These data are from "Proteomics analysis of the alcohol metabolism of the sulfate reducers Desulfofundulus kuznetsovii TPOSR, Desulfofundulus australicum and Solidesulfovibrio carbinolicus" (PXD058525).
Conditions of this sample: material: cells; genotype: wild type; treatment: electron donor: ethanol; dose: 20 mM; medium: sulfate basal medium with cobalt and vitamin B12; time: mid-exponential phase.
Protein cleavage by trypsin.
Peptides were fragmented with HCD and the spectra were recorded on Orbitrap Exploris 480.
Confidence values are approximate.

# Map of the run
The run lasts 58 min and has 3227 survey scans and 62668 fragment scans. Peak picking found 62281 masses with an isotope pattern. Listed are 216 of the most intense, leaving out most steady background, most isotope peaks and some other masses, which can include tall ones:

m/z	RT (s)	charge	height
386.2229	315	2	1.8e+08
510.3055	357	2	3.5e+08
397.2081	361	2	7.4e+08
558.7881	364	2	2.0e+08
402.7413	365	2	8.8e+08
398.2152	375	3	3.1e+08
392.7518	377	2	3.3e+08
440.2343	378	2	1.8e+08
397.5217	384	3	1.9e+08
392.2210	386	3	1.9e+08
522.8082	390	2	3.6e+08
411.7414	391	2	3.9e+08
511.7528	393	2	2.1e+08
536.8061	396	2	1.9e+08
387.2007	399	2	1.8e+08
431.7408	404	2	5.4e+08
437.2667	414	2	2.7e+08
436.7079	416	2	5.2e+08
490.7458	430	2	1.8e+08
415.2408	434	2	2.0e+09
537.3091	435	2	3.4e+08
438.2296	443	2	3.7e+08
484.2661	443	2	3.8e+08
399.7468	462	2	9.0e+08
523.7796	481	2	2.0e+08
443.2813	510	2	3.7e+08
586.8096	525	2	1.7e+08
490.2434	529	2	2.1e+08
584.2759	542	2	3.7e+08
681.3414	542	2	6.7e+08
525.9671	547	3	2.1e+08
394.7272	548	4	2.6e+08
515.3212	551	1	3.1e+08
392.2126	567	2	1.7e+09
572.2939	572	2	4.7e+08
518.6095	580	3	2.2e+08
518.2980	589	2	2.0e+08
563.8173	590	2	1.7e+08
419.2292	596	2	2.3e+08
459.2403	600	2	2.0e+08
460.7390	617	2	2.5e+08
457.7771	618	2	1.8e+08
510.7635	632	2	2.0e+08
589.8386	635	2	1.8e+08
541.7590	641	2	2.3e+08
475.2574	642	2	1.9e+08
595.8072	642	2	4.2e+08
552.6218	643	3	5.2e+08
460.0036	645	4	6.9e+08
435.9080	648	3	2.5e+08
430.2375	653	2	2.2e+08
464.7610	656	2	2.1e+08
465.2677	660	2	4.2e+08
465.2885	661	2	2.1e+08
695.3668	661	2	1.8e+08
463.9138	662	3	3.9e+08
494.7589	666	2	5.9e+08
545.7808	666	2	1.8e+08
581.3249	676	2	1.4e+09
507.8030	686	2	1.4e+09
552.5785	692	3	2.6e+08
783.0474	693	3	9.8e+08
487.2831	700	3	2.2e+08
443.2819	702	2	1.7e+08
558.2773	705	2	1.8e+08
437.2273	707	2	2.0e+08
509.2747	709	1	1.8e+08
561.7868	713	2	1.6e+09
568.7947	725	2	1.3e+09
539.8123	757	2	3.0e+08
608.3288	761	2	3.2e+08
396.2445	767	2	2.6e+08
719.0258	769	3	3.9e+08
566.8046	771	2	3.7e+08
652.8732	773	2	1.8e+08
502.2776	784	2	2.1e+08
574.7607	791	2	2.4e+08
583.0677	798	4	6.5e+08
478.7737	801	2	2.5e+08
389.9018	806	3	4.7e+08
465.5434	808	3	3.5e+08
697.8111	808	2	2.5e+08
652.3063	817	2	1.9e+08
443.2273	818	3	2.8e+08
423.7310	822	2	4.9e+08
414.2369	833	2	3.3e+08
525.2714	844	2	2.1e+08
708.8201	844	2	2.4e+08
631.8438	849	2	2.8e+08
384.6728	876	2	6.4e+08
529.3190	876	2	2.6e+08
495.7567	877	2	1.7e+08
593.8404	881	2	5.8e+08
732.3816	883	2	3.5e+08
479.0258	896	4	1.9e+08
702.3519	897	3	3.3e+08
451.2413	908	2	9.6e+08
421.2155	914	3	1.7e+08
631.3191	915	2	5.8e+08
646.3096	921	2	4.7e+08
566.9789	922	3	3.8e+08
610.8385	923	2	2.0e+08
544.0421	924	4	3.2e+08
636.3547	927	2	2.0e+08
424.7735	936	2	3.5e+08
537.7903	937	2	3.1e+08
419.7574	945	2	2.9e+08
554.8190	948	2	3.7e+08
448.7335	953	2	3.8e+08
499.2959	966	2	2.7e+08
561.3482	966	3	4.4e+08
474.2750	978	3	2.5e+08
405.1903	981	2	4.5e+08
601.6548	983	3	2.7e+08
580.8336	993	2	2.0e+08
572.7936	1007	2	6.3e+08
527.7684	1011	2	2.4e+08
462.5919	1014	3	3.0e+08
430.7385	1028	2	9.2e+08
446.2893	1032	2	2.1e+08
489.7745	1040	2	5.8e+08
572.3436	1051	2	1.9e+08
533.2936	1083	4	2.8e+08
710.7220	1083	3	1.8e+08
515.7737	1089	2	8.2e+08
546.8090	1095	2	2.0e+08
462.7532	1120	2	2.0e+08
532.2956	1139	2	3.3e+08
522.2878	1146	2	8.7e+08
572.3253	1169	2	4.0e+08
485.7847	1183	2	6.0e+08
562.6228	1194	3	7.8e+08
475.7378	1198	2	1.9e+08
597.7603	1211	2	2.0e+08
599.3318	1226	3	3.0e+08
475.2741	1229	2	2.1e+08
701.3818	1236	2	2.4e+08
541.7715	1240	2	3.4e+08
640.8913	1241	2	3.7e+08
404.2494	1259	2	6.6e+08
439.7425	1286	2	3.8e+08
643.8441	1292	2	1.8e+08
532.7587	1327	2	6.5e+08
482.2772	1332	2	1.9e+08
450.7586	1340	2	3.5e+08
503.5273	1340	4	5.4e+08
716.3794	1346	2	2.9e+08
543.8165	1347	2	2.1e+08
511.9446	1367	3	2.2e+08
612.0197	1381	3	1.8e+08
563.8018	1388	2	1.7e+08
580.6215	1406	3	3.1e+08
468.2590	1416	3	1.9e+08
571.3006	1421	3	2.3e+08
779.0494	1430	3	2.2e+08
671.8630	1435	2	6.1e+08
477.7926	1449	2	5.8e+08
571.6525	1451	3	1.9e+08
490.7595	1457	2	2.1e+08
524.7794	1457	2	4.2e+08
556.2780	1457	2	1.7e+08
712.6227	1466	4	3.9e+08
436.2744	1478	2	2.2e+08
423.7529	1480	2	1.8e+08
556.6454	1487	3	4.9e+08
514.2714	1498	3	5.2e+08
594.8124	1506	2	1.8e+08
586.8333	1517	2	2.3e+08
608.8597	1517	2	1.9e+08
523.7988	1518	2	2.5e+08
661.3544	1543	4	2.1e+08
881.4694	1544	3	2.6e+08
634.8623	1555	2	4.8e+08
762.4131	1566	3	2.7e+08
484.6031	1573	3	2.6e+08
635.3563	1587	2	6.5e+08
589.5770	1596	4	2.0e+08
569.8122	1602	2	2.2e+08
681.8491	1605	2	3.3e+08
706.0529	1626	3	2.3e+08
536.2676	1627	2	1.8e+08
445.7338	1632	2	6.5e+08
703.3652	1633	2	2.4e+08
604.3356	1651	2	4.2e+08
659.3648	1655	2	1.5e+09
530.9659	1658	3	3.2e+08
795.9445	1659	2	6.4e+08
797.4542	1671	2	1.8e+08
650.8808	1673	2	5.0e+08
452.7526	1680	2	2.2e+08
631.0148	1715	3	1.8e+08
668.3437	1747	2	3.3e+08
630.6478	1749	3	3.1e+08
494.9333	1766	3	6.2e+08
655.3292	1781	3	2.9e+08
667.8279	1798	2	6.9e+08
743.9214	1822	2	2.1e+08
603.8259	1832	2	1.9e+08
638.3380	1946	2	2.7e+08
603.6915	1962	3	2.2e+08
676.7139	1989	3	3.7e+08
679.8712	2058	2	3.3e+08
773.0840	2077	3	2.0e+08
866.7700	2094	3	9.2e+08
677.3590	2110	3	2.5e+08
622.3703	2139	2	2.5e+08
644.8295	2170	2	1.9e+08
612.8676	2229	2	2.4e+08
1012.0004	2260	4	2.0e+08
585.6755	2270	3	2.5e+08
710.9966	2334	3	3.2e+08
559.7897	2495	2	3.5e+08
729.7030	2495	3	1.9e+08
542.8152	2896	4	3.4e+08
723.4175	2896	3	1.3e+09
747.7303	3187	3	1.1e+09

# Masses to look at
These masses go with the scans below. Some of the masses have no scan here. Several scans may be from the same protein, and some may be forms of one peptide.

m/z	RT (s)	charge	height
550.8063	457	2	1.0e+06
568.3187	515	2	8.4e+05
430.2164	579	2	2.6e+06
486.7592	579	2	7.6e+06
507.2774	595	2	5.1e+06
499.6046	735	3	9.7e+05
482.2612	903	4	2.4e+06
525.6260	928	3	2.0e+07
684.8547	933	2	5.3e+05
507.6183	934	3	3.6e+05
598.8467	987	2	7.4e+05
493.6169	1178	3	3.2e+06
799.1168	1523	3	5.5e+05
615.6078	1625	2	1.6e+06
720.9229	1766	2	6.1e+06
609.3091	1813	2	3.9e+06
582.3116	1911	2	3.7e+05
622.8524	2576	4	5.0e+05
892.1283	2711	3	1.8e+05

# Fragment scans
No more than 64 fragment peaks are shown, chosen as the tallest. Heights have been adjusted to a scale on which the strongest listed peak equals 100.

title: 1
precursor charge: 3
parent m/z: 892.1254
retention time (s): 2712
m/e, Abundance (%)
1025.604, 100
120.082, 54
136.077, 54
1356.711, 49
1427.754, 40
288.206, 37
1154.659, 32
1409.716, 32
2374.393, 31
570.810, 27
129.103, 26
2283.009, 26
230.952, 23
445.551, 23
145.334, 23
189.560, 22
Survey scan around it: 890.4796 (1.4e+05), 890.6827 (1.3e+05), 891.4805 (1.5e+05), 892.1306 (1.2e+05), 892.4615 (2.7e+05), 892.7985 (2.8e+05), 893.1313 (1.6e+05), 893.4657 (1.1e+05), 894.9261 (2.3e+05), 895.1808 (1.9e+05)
Best hit: VVYSGEEALEAVASDEPDVVVLDLR
Confidence: 60%
From: Response regulator (C3Y92_02655, A0A4P6HGV2, Solidesulfovibrio carbinolicus), if the peptide is right
What each peak is: 1025.60 y9, 136.08 immonium Y, 1356.71 y12, 1427.75 y13, 288.21 y2, 1154.66 y10

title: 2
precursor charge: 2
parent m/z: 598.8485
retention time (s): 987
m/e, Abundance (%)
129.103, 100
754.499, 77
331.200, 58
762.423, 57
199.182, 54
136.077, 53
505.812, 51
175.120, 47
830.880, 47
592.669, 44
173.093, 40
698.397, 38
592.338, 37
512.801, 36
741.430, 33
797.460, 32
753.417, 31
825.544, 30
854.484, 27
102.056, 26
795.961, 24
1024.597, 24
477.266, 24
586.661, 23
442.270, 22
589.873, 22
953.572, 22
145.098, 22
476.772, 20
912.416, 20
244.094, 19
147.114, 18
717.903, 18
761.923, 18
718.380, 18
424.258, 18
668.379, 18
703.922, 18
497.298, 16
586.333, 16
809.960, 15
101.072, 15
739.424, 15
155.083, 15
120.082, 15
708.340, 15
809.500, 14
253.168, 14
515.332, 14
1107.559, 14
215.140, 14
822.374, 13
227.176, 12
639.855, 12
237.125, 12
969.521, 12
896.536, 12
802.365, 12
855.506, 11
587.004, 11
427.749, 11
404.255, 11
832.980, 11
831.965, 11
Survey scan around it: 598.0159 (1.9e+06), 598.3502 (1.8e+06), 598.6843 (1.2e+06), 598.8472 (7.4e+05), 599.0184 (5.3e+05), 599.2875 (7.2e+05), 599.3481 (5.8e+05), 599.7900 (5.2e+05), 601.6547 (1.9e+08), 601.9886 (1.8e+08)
Best hit: TAAGSGHLLTLR
Confidence: 60%
From: ROK family protein (C3Y92_12330, A0A4P6HMM0, Solidesulfovibrio carbinolicus), if the peptide is right
What each peak is: 175.12 y1, 173.09 b2, 512.80 y10++, 1024.60 y10, 145.10 a2, 155.08 b2-H2O, 809.50 y7, 896.54 y8

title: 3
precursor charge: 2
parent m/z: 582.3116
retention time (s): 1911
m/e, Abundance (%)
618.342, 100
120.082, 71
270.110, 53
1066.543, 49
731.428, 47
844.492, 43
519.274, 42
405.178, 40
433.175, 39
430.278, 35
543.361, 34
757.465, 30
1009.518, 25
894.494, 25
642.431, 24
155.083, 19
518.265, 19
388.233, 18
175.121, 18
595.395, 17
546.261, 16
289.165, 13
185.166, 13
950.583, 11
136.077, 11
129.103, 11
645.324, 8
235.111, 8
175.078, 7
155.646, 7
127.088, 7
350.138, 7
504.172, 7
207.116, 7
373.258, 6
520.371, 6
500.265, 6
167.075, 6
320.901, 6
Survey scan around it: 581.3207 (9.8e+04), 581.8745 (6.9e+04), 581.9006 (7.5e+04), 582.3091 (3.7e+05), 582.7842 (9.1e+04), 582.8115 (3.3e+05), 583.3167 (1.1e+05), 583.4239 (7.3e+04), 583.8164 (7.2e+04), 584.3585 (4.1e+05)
Best hit: GDFSDVLGVVR
Confidence: 99%
From: HlyC/CorC family transporter (C3Y92_02735, A0A4P6HGL3, Solidesulfovibrio carbinolicus)
What each peak is: 120.08 immonium F, 844.49 y8, 430.28 y4, 543.36 y5, 757.47 y7, 642.43 y6, 175.12 y1, 350.14 int(DFS), 504.17 b5-H2O, 373.26 y3

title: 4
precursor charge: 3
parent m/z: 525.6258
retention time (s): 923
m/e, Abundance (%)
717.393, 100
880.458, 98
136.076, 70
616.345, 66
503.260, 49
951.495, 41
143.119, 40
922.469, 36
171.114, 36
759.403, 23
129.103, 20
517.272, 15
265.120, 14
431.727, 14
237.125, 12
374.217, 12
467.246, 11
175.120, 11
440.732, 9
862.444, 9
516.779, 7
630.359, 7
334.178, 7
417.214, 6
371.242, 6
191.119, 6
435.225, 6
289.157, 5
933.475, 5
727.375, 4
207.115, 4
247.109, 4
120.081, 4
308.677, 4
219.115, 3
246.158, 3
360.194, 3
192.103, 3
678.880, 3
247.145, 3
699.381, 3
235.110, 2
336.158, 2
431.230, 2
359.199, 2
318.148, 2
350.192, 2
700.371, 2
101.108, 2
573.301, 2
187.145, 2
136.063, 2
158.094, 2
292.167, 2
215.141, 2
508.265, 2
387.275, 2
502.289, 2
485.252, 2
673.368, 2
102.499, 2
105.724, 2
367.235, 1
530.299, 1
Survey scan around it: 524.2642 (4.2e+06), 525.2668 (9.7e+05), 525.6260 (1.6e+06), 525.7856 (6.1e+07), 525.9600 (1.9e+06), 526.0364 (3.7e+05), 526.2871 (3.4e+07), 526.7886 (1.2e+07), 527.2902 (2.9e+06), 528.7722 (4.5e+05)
Best hit: K(+42.01)ELFQAVTIQEAR
Confidence: 80%
Other contenders: (+42.01)-KELFQAVTIQEAR [15%]
From: Molybdopterin molybdenumtransferase (SAMN02745218_01076, A0A1M4XFG6, Desulfofundulus australicus)
What each peak is under the best match: 717.39 y6, 616.35 y5, 503.26 y4, 143.12 a1, 759.40 b6, 175.12 y1, 120.08 immonium F, 308.68 y5++, 246.16 y2, 699.38 y6-H2O, 359.20 y6++, 350.19 y6-H2O++, 700.37 y6-NH3, 573.30 y10-NH3++, 158.09 y1-NH3, 485.25 y4-H2O
Likely co-fragmented peptide: VAYTIEQAR, 2+, precursor 525.79. Ions: 171.11 b2, 334.18 b3, 374.22 y3, 435.23 b4, 880.46 y7, 951.50 y8

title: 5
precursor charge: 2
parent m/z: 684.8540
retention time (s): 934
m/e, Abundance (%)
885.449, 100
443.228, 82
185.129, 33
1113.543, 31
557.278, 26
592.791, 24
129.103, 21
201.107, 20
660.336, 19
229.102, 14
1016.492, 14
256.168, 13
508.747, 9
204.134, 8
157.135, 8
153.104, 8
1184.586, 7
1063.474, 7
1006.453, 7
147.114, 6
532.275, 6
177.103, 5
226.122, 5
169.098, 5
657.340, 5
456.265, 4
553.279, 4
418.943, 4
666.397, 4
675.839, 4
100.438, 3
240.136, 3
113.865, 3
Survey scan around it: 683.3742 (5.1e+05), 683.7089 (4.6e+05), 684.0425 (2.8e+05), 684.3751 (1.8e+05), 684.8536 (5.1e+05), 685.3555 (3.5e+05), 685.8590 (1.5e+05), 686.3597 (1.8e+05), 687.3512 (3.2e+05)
Best hit: LAAPMPQGAGAAEGK
Confidence: 99%
From: Universal stress protein (C3Y92_15600, A0A4P6HP98, Solidesulfovibrio carbinolicus)
What each peak is: 885.45 y10, 443.23 y10++, 185.13 b2, 1113.54 y12, 557.28 y12++, 592.79 y13++, 129.10 y1-H2O, 201.11 int(PM-CO), 660.34 y8, 229.10 int(PM), 1016.49 y11, 256.17 b3, 508.75 y11++, 204.13 y2, 157.14 a2, 1184.59 y13, 147.11 y1, 532.28 y6, 226.12 int(PQ), 169.10 int(AP), 240.14 int(AAP)

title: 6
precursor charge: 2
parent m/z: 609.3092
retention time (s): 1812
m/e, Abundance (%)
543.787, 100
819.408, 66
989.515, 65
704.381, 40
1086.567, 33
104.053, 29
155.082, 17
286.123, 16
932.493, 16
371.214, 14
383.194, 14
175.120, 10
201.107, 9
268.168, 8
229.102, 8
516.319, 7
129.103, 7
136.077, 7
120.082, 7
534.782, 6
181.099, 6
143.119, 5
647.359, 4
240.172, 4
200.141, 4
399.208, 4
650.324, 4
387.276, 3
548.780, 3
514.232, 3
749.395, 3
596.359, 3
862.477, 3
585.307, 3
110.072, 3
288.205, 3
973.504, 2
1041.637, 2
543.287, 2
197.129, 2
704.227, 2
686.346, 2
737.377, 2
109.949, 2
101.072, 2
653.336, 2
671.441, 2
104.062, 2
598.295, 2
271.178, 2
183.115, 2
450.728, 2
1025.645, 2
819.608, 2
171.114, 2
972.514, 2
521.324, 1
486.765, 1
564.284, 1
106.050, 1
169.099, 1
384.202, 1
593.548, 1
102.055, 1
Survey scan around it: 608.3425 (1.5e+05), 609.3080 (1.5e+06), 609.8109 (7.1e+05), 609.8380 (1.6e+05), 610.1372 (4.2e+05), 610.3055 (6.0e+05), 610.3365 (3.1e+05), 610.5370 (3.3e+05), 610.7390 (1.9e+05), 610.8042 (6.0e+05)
Best hit: MPGIDGMEVLR
Confidence: 99%
From: Response regulator (C3Y92_02655, A0A4P6HGV2, Solidesulfovibrio carbinolicus)
What each peak is: 543.79 y10++, 819.41 y7, 989.52 y9, 704.38 y6, 1086.57 y10, 104.05 immonium M, 155.08 int(PG), 286.12 b3, 932.49 y8, 371.21 a4, 383.19 int(PGID), 175.12 y1, 201.11 a2, 268.17 int(PGI), 229.10 b2, 516.32 y4, 534.78 y10-H2O++, 143.12 int(GI-CO), 647.36 y5, 399.21 b4, 387.28 y3, 514.23 b5, 288.21 y2, 271.18 y2-NH3, 171.11 int(GI), 102.06 immonium E

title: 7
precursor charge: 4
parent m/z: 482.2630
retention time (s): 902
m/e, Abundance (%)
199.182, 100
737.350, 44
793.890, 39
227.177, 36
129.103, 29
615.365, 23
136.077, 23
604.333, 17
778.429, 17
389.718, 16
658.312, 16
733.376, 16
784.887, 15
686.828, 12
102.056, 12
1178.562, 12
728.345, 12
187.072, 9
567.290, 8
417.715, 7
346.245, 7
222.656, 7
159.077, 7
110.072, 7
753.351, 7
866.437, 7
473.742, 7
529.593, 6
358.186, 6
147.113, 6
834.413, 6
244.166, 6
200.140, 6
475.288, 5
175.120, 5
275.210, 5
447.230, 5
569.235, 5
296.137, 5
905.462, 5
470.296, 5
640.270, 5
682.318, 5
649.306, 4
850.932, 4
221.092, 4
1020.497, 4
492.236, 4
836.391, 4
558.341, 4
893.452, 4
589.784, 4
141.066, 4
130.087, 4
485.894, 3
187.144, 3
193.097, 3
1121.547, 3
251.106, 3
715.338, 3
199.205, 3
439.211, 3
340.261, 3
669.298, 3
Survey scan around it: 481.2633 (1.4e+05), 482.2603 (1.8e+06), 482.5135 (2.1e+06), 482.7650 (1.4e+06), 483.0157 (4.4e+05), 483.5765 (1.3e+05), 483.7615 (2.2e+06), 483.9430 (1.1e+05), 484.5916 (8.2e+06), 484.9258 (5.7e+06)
Best hit: IIILTGHGTDATEEEAKK
Confidence: 99%
From: Response regulator (C3Y92_02655, A0A4P6HGV2, Solidesulfovibrio carbinolicus)
What each peak is: 199.18 a2, 737.35 y14++, 793.89 y15++, 227.18 b2, 129.10 y1-H2O, 604.33 y5, 658.31 y12++, 733.38 y6, 784.89 y15-H2O++, 686.83 y13++, 102.06 immonium E, 1178.56 y11, 728.35 y14-H2O++, 187.07 int(DA), 567.29 y16+++, 417.72 y7++, 346.25 y3, 159.08 int(TG), 110.07 immonium H, 529.59 y15+++, 358.19 y6-H2O++, 147.11 y1, 834.41 y7, 200.14 int(AK), 475.29 y4, 275.21 y2, 296.14 int(TGH), 905.46 y8, 649.31 y12-H2O++, 1020.50 y9, 589.78 y11++, 141.07 int(TG-H2O), 130.09 y1-NH3, 1121.55 y10, 439.21 y12+++, 340.26 b3

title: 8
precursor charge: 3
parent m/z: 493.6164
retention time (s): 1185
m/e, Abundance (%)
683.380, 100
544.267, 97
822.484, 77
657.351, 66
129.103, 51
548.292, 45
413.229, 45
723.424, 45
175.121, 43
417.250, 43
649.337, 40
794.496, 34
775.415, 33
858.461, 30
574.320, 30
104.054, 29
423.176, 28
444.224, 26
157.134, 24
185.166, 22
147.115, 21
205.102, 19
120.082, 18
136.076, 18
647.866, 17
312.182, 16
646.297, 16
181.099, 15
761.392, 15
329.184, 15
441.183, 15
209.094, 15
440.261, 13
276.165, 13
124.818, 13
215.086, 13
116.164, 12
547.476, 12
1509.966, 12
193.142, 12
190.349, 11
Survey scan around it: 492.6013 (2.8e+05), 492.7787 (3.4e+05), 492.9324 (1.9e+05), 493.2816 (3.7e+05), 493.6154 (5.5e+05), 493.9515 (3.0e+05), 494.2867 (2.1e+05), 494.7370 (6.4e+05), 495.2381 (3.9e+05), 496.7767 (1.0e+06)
Best hit: LADRPLGVIMTHR
Confidence: 99%
From: HlyC/CorC family transporter (C3Y92_02735, A0A4P6HGL3, Solidesulfovibrio carbinolicus)
What each peak is: 683.38 y12++, 544.27 y4, 822.48 b8, 657.35 y5, 413.23 y3, 723.42 b7, 175.12 y1, 794.50 a8, 104.05 immonium M, 157.13 a2, 647.87 y11++, 312.18 y2, 329.18 y5++

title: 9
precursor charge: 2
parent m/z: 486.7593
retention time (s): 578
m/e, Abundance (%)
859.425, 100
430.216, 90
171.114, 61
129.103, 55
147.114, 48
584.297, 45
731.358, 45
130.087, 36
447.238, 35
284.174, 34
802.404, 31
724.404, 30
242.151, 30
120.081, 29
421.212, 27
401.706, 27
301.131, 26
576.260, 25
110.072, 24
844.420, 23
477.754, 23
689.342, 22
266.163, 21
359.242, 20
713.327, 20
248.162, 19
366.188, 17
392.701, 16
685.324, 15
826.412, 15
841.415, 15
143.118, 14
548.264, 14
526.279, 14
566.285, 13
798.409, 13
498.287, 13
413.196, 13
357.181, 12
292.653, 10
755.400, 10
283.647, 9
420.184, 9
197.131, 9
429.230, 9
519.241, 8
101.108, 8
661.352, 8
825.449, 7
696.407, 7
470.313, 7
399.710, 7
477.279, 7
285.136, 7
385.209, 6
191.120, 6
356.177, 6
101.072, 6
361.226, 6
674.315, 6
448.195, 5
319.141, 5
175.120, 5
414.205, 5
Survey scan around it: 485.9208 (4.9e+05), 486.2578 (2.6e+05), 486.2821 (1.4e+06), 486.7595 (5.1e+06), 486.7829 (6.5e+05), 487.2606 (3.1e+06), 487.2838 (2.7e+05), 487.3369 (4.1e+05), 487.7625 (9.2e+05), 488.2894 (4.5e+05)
Best hit: LGAFHYHK
Confidence: 99%
From: Response regulator (C3Y92_02655, A0A4P6HGV2, Solidesulfovibrio carbinolicus)
What each peak is: 859.43 y7, 430.22 y7++, 171.11 b2, 129.10 y1-H2O, 147.11 y1, 584.30 y4, 130.09 y1-NH3, 447.24 y3, 284.17 y2, 802.40 y6, 242.15 b3, 120.08 immonium F, 401.71 y6++, 301.13 int(HY), 110.07 immonium H, 477.75 prec-H2O++, 689.34 b6, 266.16 y2-H2O, 366.19 y5++, 143.12 a2, 526.28 b5, 566.29 y4-H2O, 498.29 a5, 413.20 int(GAFH), 292.65 y4++, 429.23 y3-H2O, 519.24 int(AFHY), 101.11 immonium K, 661.35 a6, 285.14 int(FH)

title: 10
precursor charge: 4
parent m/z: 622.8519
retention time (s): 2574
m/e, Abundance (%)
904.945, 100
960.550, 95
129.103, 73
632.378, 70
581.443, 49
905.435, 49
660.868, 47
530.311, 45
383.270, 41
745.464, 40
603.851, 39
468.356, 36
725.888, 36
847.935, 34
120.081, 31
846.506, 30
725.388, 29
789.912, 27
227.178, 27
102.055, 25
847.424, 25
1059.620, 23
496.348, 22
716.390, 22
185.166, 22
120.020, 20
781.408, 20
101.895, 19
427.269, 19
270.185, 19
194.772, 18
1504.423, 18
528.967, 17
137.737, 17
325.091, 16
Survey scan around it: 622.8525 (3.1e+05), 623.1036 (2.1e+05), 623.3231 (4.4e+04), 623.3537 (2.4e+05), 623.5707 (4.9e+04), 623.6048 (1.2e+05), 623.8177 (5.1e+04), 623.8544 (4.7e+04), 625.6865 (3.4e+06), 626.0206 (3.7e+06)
Best hit: IKLLLVDDEENFVNTLSERLK
Confidence: 98%
From: Response regulator (C3Y92_02655, A0A4P6HGV2, Solidesulfovibrio carbinolicus)
What each peak is: 904.95 y15++, 960.55 y8, 129.10 y1-H2O, 632.38 y5, 581.44 b5, 660.87 y11++, 530.31 y9++, 745.46 y6, 603.85 y10++, 468.36 b4, 725.89 y12++ isotope, 120.08 immonium F, 846.51 y7, 725.39 y12++, 789.91 y13++, 227.18 int(LL), 102.06 immonium E, 847.42 y14++, 1059.62 y9, 716.39 y12-H2O++, 781.41 y13-NH3++

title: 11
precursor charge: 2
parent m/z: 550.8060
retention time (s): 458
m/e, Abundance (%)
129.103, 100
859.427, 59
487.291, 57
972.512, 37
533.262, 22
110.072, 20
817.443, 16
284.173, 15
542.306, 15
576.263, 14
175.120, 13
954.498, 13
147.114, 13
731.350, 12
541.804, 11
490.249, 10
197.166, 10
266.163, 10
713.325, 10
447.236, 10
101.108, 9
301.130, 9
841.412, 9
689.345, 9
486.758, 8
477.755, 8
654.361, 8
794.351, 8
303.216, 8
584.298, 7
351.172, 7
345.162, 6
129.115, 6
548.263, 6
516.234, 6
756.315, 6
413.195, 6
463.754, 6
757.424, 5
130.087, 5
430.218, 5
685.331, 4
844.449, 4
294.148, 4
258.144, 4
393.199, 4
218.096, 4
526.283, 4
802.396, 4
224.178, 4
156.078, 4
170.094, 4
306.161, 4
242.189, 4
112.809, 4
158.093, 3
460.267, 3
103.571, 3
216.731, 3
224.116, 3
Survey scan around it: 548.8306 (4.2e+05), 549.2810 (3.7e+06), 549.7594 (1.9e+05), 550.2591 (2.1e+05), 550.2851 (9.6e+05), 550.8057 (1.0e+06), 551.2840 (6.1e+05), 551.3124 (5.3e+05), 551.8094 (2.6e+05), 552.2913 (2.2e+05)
Relative to scan 9, the neutral mass is about 128.09 Da heavier. Shared peaks include that scan's y1, y2, y3, y4, y6, y7 and y7++. Moved by the same mass: scan 9's b6 to 817.44 (b7 here).
Best hit: KLGAFHYHK
Confidence: 99%
From: Response regulator (C3Y92_02655, A0A4P6HGV2, Solidesulfovibrio carbinolicus)
What each peak is: 129.10 y1-H2O, 859.43 y7, 972.51 y8, 110.07 immonium H, 817.44 b7, 284.17 y2, 542.31 prec-H2O++ isotope, 954.50 b8, 147.11 y1, 541.80 prec-H2O++, 266.16 y2-H2O, 447.24 y3, 101.11 a1, 486.76 y8++, 477.76 b8++, 584.30 y4, 413.20 int(GAFH), 130.09 y1-NH3, 430.22 y7++, 393.20 y6-NH3++, 802.40 y6, 224.18 b2-H2O, 242.19 b2

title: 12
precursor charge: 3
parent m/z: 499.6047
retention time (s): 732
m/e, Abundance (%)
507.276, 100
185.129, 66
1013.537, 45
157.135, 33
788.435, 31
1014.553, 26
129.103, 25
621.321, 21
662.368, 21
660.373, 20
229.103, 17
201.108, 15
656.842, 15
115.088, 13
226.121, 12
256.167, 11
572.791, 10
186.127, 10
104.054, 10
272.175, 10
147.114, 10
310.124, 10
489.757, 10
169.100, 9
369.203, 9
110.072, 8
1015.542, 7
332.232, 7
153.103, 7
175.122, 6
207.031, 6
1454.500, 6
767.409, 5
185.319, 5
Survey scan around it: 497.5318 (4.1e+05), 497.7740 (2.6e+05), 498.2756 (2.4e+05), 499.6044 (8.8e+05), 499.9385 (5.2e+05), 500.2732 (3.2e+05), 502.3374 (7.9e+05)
Compared with scan 5, this peptide measures about 128.10 Da heavier. The peaks in common include scan 5's b2, b3 and y1. Shifted by that mass, divided by the ion's charge: scan 5's y2 to 332.23 (y3 here), y6 to 660.37 (y7 here), y8 to 788.44 (y9 here), y10 to 1013.54 (y11 here), y10++ to 507.28 (y11++ here).
Best hit: LAAPMPQGAGAAEGKK
Confidence: 99%
From: Universal stress protein (C3Y92_15600, A0A4P6HP98, Solidesulfovibrio carbinolicus)
What each peak is: 507.28 y11++, 185.13 b2, 1013.54 y11, 157.14 a2, 788.44 y9, 129.10 y1-H2O, 621.32 y13++, 660.37 y7, 229.10 int(PM), 201.11 int(PM-CO), 656.84 y14++, 226.12 int(PQ), 256.17 b3, 572.79 y12++, 186.13 int(GK), 104.05 immonium M, 147.11 y1, 169.10 int(AP), 332.23 y3

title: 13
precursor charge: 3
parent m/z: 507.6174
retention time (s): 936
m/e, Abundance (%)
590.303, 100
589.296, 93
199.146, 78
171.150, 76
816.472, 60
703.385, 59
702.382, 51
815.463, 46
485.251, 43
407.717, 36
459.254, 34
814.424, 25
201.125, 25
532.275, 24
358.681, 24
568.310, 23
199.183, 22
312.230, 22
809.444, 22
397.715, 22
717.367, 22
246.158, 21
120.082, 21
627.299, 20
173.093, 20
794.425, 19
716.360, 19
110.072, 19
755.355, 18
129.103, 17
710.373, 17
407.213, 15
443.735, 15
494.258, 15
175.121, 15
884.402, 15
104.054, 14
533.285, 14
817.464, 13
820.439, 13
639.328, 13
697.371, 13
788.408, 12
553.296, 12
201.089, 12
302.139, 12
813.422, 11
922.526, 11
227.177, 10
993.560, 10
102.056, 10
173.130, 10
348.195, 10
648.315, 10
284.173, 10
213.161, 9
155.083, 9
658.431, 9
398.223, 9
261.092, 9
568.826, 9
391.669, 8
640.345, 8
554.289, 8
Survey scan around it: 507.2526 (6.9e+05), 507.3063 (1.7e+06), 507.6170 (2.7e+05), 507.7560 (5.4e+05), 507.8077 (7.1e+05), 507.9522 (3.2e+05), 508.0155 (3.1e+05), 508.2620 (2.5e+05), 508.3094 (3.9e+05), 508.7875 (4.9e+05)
Best hit: LSGQAAAIVAAHGQAR
Confidence: 90%
From: Uncharacterized protein (C3Y92_04015, A0A4P6HYM7, Solidesulfovibrio carbinolicus)
What each peak is: 201.13 b2, 568.31 y12++, 809.44 y8, 246.16 y2, 110.07 immonium H, 710.37 y7, 175.12 y1, 639.33 y6, 922.53 y9, 993.56 y10, 173.13 a2
Likely co-fragmented peptide: VVIIGPSGSGK, 2+, precursor 507.31. Ions: 199.15 b2, 312.23 b3, 532.28 y6, 589.30 y7, 702.38 y8, 815.46 y9

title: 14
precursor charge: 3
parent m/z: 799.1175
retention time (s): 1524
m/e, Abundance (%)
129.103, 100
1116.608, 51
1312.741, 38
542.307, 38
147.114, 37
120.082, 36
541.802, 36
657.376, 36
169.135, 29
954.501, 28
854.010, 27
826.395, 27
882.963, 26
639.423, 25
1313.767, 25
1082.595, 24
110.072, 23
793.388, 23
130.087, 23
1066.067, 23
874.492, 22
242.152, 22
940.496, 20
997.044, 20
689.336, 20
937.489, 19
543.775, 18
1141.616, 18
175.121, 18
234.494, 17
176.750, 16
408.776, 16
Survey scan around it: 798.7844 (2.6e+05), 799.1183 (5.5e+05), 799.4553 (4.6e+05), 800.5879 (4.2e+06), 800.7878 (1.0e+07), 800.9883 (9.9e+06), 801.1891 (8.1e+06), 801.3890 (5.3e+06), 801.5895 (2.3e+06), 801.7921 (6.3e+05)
Best hit: LGAFHYHKKPVEIDELLGTVK picked at isotope +1
Confidence: 90%
From: Response regulator (C3Y92_02655, A0A4P6HGV2, Solidesulfovibrio carbinolicus)
What each peak is: 129.10 y1-H2O, 1116.61 y10, 1312.74 y12, 542.31 b9++ isotope, 147.11 y1, 120.08 immonium F, 541.80 b9++, 954.50 b8, 826.40 b7, 882.96 b15++, 1082.60 b9, 110.07 immonium H, 130.09 y1-NH3, 1066.07 b19-H2O++, 874.49 y8, 242.15 b3, 689.34 b6

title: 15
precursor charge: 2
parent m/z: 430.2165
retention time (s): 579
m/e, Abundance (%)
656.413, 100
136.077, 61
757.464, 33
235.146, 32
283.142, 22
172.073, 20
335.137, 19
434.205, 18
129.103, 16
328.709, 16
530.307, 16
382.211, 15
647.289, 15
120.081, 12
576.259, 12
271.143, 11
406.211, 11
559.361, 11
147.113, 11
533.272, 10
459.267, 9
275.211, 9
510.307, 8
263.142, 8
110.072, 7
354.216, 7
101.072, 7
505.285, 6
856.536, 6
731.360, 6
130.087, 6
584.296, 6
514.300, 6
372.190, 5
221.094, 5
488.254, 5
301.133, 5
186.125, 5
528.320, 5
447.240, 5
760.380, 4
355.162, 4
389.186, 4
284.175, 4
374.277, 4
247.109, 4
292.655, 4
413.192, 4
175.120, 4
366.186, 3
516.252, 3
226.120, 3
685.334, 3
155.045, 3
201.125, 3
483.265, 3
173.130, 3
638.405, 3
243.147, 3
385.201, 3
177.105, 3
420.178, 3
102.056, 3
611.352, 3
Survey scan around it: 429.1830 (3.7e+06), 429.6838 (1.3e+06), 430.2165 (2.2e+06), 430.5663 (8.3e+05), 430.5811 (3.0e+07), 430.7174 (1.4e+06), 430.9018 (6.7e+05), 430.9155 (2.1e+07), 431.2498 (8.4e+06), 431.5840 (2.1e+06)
Against scan 9, the neutral mass is about 113.09 Da lighter. The two peak together, so the shorter may have broken off the longer in the ion source. Recurring here: scan 9's y1, y2, y3, y4, y4++ and y5++. Moved by the same mass: that scan's b5 to 413.19 (b4 here), b6 to 576.26 (b5 here).
Best hit: GAFHYHK
Confidence: 75%
From: Response regulator (C3Y92_02655, A0A4P6HGV2, Solidesulfovibrio carbinolicus), if the peptide is right
What each peak is: 136.08 immonium Y, 129.10 y1-H2O, 120.08 immonium F, 576.26 b5, 147.11 y1, 110.07 immonium H, 101.07 a2, 731.36 y5, 130.09 y1-NH3, 584.30 y4, 447.24 y3, 284.18 y2, 292.66 y4++, 413.19 b4, 366.19 y5++, 385.20 a4

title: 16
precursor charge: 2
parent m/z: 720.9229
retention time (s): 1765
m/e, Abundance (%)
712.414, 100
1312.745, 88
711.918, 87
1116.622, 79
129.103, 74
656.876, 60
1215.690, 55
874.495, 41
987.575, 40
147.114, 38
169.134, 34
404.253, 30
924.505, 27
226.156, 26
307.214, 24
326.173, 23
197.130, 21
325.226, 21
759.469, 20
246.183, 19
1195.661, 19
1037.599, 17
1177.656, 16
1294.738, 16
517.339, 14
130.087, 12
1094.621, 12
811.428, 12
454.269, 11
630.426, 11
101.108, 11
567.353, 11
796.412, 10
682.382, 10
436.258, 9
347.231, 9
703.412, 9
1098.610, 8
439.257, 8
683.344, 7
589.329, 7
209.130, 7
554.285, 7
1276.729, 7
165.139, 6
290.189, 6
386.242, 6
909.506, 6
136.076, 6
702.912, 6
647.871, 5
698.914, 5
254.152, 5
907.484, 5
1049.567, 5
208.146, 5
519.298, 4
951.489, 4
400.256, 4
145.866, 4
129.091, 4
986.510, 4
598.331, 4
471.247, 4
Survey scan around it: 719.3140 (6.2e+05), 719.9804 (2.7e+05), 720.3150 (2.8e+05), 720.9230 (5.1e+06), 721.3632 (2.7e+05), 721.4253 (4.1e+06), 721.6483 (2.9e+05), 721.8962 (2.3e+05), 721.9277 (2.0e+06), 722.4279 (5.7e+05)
Best hit: KPVEIDELLGTVK
Confidence: 99%
From: Response regulator (C3Y92_02655, A0A4P6HGV2, Solidesulfovibrio carbinolicus)
What each peak is: 712.41 prec-NH3++, 1312.75 y12, 711.92 prec-H2O++, 1116.62 y10, 129.10 y1-H2O, 656.88 y12++, 1215.69 y11, 874.50 y8, 987.58 y9, 147.11 y1, 169.13 int(PV-CO), 404.25 y4, 924.51 b8, 226.16 b2, 307.21 b3-H2O, 326.17 int(PVE), 197.13 int(PV), 325.23 b3, 759.47 y7, 246.18 y2, 1195.66 b11, 1037.60 b9, 1177.66 b11-H2O, 1294.74 b12, 517.34 y5, 130.09 y1-NH3, 1094.62 b10, 811.43 b7, 454.27 b4, 630.43 y6, 101.11 a1, 567.35 b5, 682.38 b6, 436.26 b4-H2O, 347.23 y3, 1098.61 y10-H2O, 439.26 int(PVEI), 589.33 b11-H2O++, 209.13 b2-NH3, 554.29 int(PVEID), 1276.73 b12-H2O, 386.24 y4-H2O, 647.87 b12++, 907.48 b8-NH3, 208.15 b2-H2O, 519.30 b9++, 598.33 b11++, 471.25 int(IDEL)

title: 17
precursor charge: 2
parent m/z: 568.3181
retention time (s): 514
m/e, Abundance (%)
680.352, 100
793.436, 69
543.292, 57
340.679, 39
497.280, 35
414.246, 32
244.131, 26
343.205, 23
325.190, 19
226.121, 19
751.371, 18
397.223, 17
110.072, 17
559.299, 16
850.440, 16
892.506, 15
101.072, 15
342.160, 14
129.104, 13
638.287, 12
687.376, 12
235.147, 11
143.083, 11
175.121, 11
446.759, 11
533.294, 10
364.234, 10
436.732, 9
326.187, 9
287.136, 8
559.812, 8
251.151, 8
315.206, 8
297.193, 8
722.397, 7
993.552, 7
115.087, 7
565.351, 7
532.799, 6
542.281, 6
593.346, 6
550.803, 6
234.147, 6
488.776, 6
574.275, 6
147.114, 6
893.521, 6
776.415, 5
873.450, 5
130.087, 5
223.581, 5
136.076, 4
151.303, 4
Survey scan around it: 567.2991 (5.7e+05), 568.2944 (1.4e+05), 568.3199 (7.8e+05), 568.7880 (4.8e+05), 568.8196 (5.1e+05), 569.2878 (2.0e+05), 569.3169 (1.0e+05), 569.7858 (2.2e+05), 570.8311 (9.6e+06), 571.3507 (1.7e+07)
Best hit: AATVLHEAPAR
Confidence: 99%
From: ROK family protein (C3Y92_12330, A0A4P6HMM0, Solidesulfovibrio carbinolicus)
What each peak is: 680.35 y6, 793.44 b8, 543.29 y5, 340.68 y6++, 497.28 y9++, 414.25 y4, 244.13 b3, 343.21 b4, 325.19 b4-H2O, 226.12 b3-H2O, 397.22 y7++, 110.07 immonium H, 892.51 y8, 143.08 b2, 175.12 y1, 446.76 y8++, 436.73 b9-H2O++, 326.19 y3-NH3, 559.81 prec-NH3++, 251.15 int(LH), 315.21 a4, 722.40 b7, 993.55 y9, 115.09 a2, 565.35 a6, 532.80 y10++, 593.35 b6, 776.42 y7-NH3
Likely co-fragmented peptide: ASQVIDGTM(+15.99)AK, 2+, precursor 568.79. Ions: 147.11 y1, 287.14 b3, 638.29 y6, 751.37 y7, 850.44 y8

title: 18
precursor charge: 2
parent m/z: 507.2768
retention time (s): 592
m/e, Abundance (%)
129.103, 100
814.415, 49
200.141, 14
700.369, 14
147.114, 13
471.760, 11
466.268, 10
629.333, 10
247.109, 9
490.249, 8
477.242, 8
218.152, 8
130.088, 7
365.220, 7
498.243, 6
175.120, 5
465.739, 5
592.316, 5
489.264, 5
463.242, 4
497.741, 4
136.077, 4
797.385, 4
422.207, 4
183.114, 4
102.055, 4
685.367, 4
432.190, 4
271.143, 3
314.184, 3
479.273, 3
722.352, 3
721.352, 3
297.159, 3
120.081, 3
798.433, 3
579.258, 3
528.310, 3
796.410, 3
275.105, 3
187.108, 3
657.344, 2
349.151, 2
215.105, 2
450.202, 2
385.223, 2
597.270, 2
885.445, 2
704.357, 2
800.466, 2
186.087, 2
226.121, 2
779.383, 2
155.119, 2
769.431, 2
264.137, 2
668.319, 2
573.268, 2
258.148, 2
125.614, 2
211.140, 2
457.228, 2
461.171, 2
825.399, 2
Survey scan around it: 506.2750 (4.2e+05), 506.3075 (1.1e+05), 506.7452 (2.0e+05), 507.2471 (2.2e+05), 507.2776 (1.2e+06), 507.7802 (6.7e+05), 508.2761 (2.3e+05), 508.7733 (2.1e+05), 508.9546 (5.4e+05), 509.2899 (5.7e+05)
Best hit: AKNAYTFAK
Confidence: 99%
From: Uncharacterized protein (C3Y92_05385, A0A4P6HIQ5, Solidesulfovibrio carbinolicus)
What each peak is: 129.10 y1-H2O, 814.42 y7, 200.14 b2, 700.37 y6, 147.11 y1, 471.76 y8++, 466.27 y4, 629.33 y5, 218.15 y2, 130.09 y1-NH3, 365.22 y3, 463.24 y8-NH3++, 136.08 immonium Y, 797.39 y7-NH3, 183.11 b2-NH3, 314.18 b3, 297.16 b3-NH3, 120.08 immonium F, 796.41 b7, 349.15 int(NAY), 450.20 int(NAYT), 385.22 b4, 186.09 int(NA), 779.38 b7-NH3

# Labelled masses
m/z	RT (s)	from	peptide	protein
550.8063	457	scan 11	KLGAFHYHK	Response regulator (A0A4P6HGV2)
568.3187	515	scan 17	AATVLHEAPAR	ROK family protein (A0A4P6HMM0)
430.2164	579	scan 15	GAFHYHK (uncertain)	Response regulator (A0A4P6HGV2), if the peptide is right
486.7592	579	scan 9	LGAFHYHK	Response regulator (A0A4P6HGV2)
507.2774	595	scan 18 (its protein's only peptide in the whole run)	AKNAYTFAK	Uncharacterized protein (A0A4P6HIQ5) (rests on one peptide)
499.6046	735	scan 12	LAAPMPQGAGAAEGKK	Universal stress protein (A0A4P6HP98)
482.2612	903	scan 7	IIILTGHGTDATEEEAKK	Response regulator (A0A4P6HGV2)
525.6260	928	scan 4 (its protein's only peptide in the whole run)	K(+42.01)ELFQAVTIQEAR (site uncertain)	Molybdopterin molybdenumtransferase (A0A1M4XFG6) (rests on one peptide)
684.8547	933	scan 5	LAAPMPQGAGAAEGK	Universal stress protein (A0A4P6HP98)
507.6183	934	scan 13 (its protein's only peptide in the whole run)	LSGQAAAIVAAHGQAR	Uncharacterized protein (A0A4P6HYM7) (rests on one peptide)
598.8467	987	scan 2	TAAGSGHLLTLR (uncertain)	ROK family protein (A0A4P6HMM0), if the peptide is right
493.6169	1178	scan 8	LADRPLGVIMTHR	HlyC/CorC family transporter (A0A4P6HGL3)
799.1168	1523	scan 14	LGAFHYHKKPVEIDELLGTVK picked at isotope +1	Response regulator (A0A4P6HGV2)
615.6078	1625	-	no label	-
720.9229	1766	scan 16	KPVEIDELLGTVK	Response regulator (A0A4P6HGV2)
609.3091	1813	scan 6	MPGIDGMEVLR	Response regulator (A0A4P6HGV2)
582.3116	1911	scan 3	GDFSDVLGVVR	HlyC/CorC family transporter (A0A4P6HGL3)
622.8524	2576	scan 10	IKLLLVDDEENFVNTLSERLK	Response regulator (A0A4P6HGV2)
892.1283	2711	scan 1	VVYSGEEALEAVASDEPDVVVLDLR (uncertain)	Response regulator (A0A4P6HGV2), if the peptide is right

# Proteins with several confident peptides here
- Scans 3 and 8: 2 peptides of HlyC/CorC family transporter (C3Y92_02735, A0A4P6HGL3, Solidesulfovibrio carbinolicus). These scans cover residues 211-223 and 255-265 of its 438 residues.
- Scans 5 and 12: 2 peptides of Universal stress protein (C3Y92_15600, A0A4P6HP98, Solidesulfovibrio carbinolicus). These scans cover residues 64-79 of its 200 residues.
- Scans 6, 7, 9, 10, 11, 14 and 16: 7 peptides of Response regulator (C3Y92_02655, A0A4P6HGV2, Solidesulfovibrio carbinolicus). These scans cover residues 4-24, 57-67 and 78-116 of its 150 residues. Scans 1 and 15 may belong here too.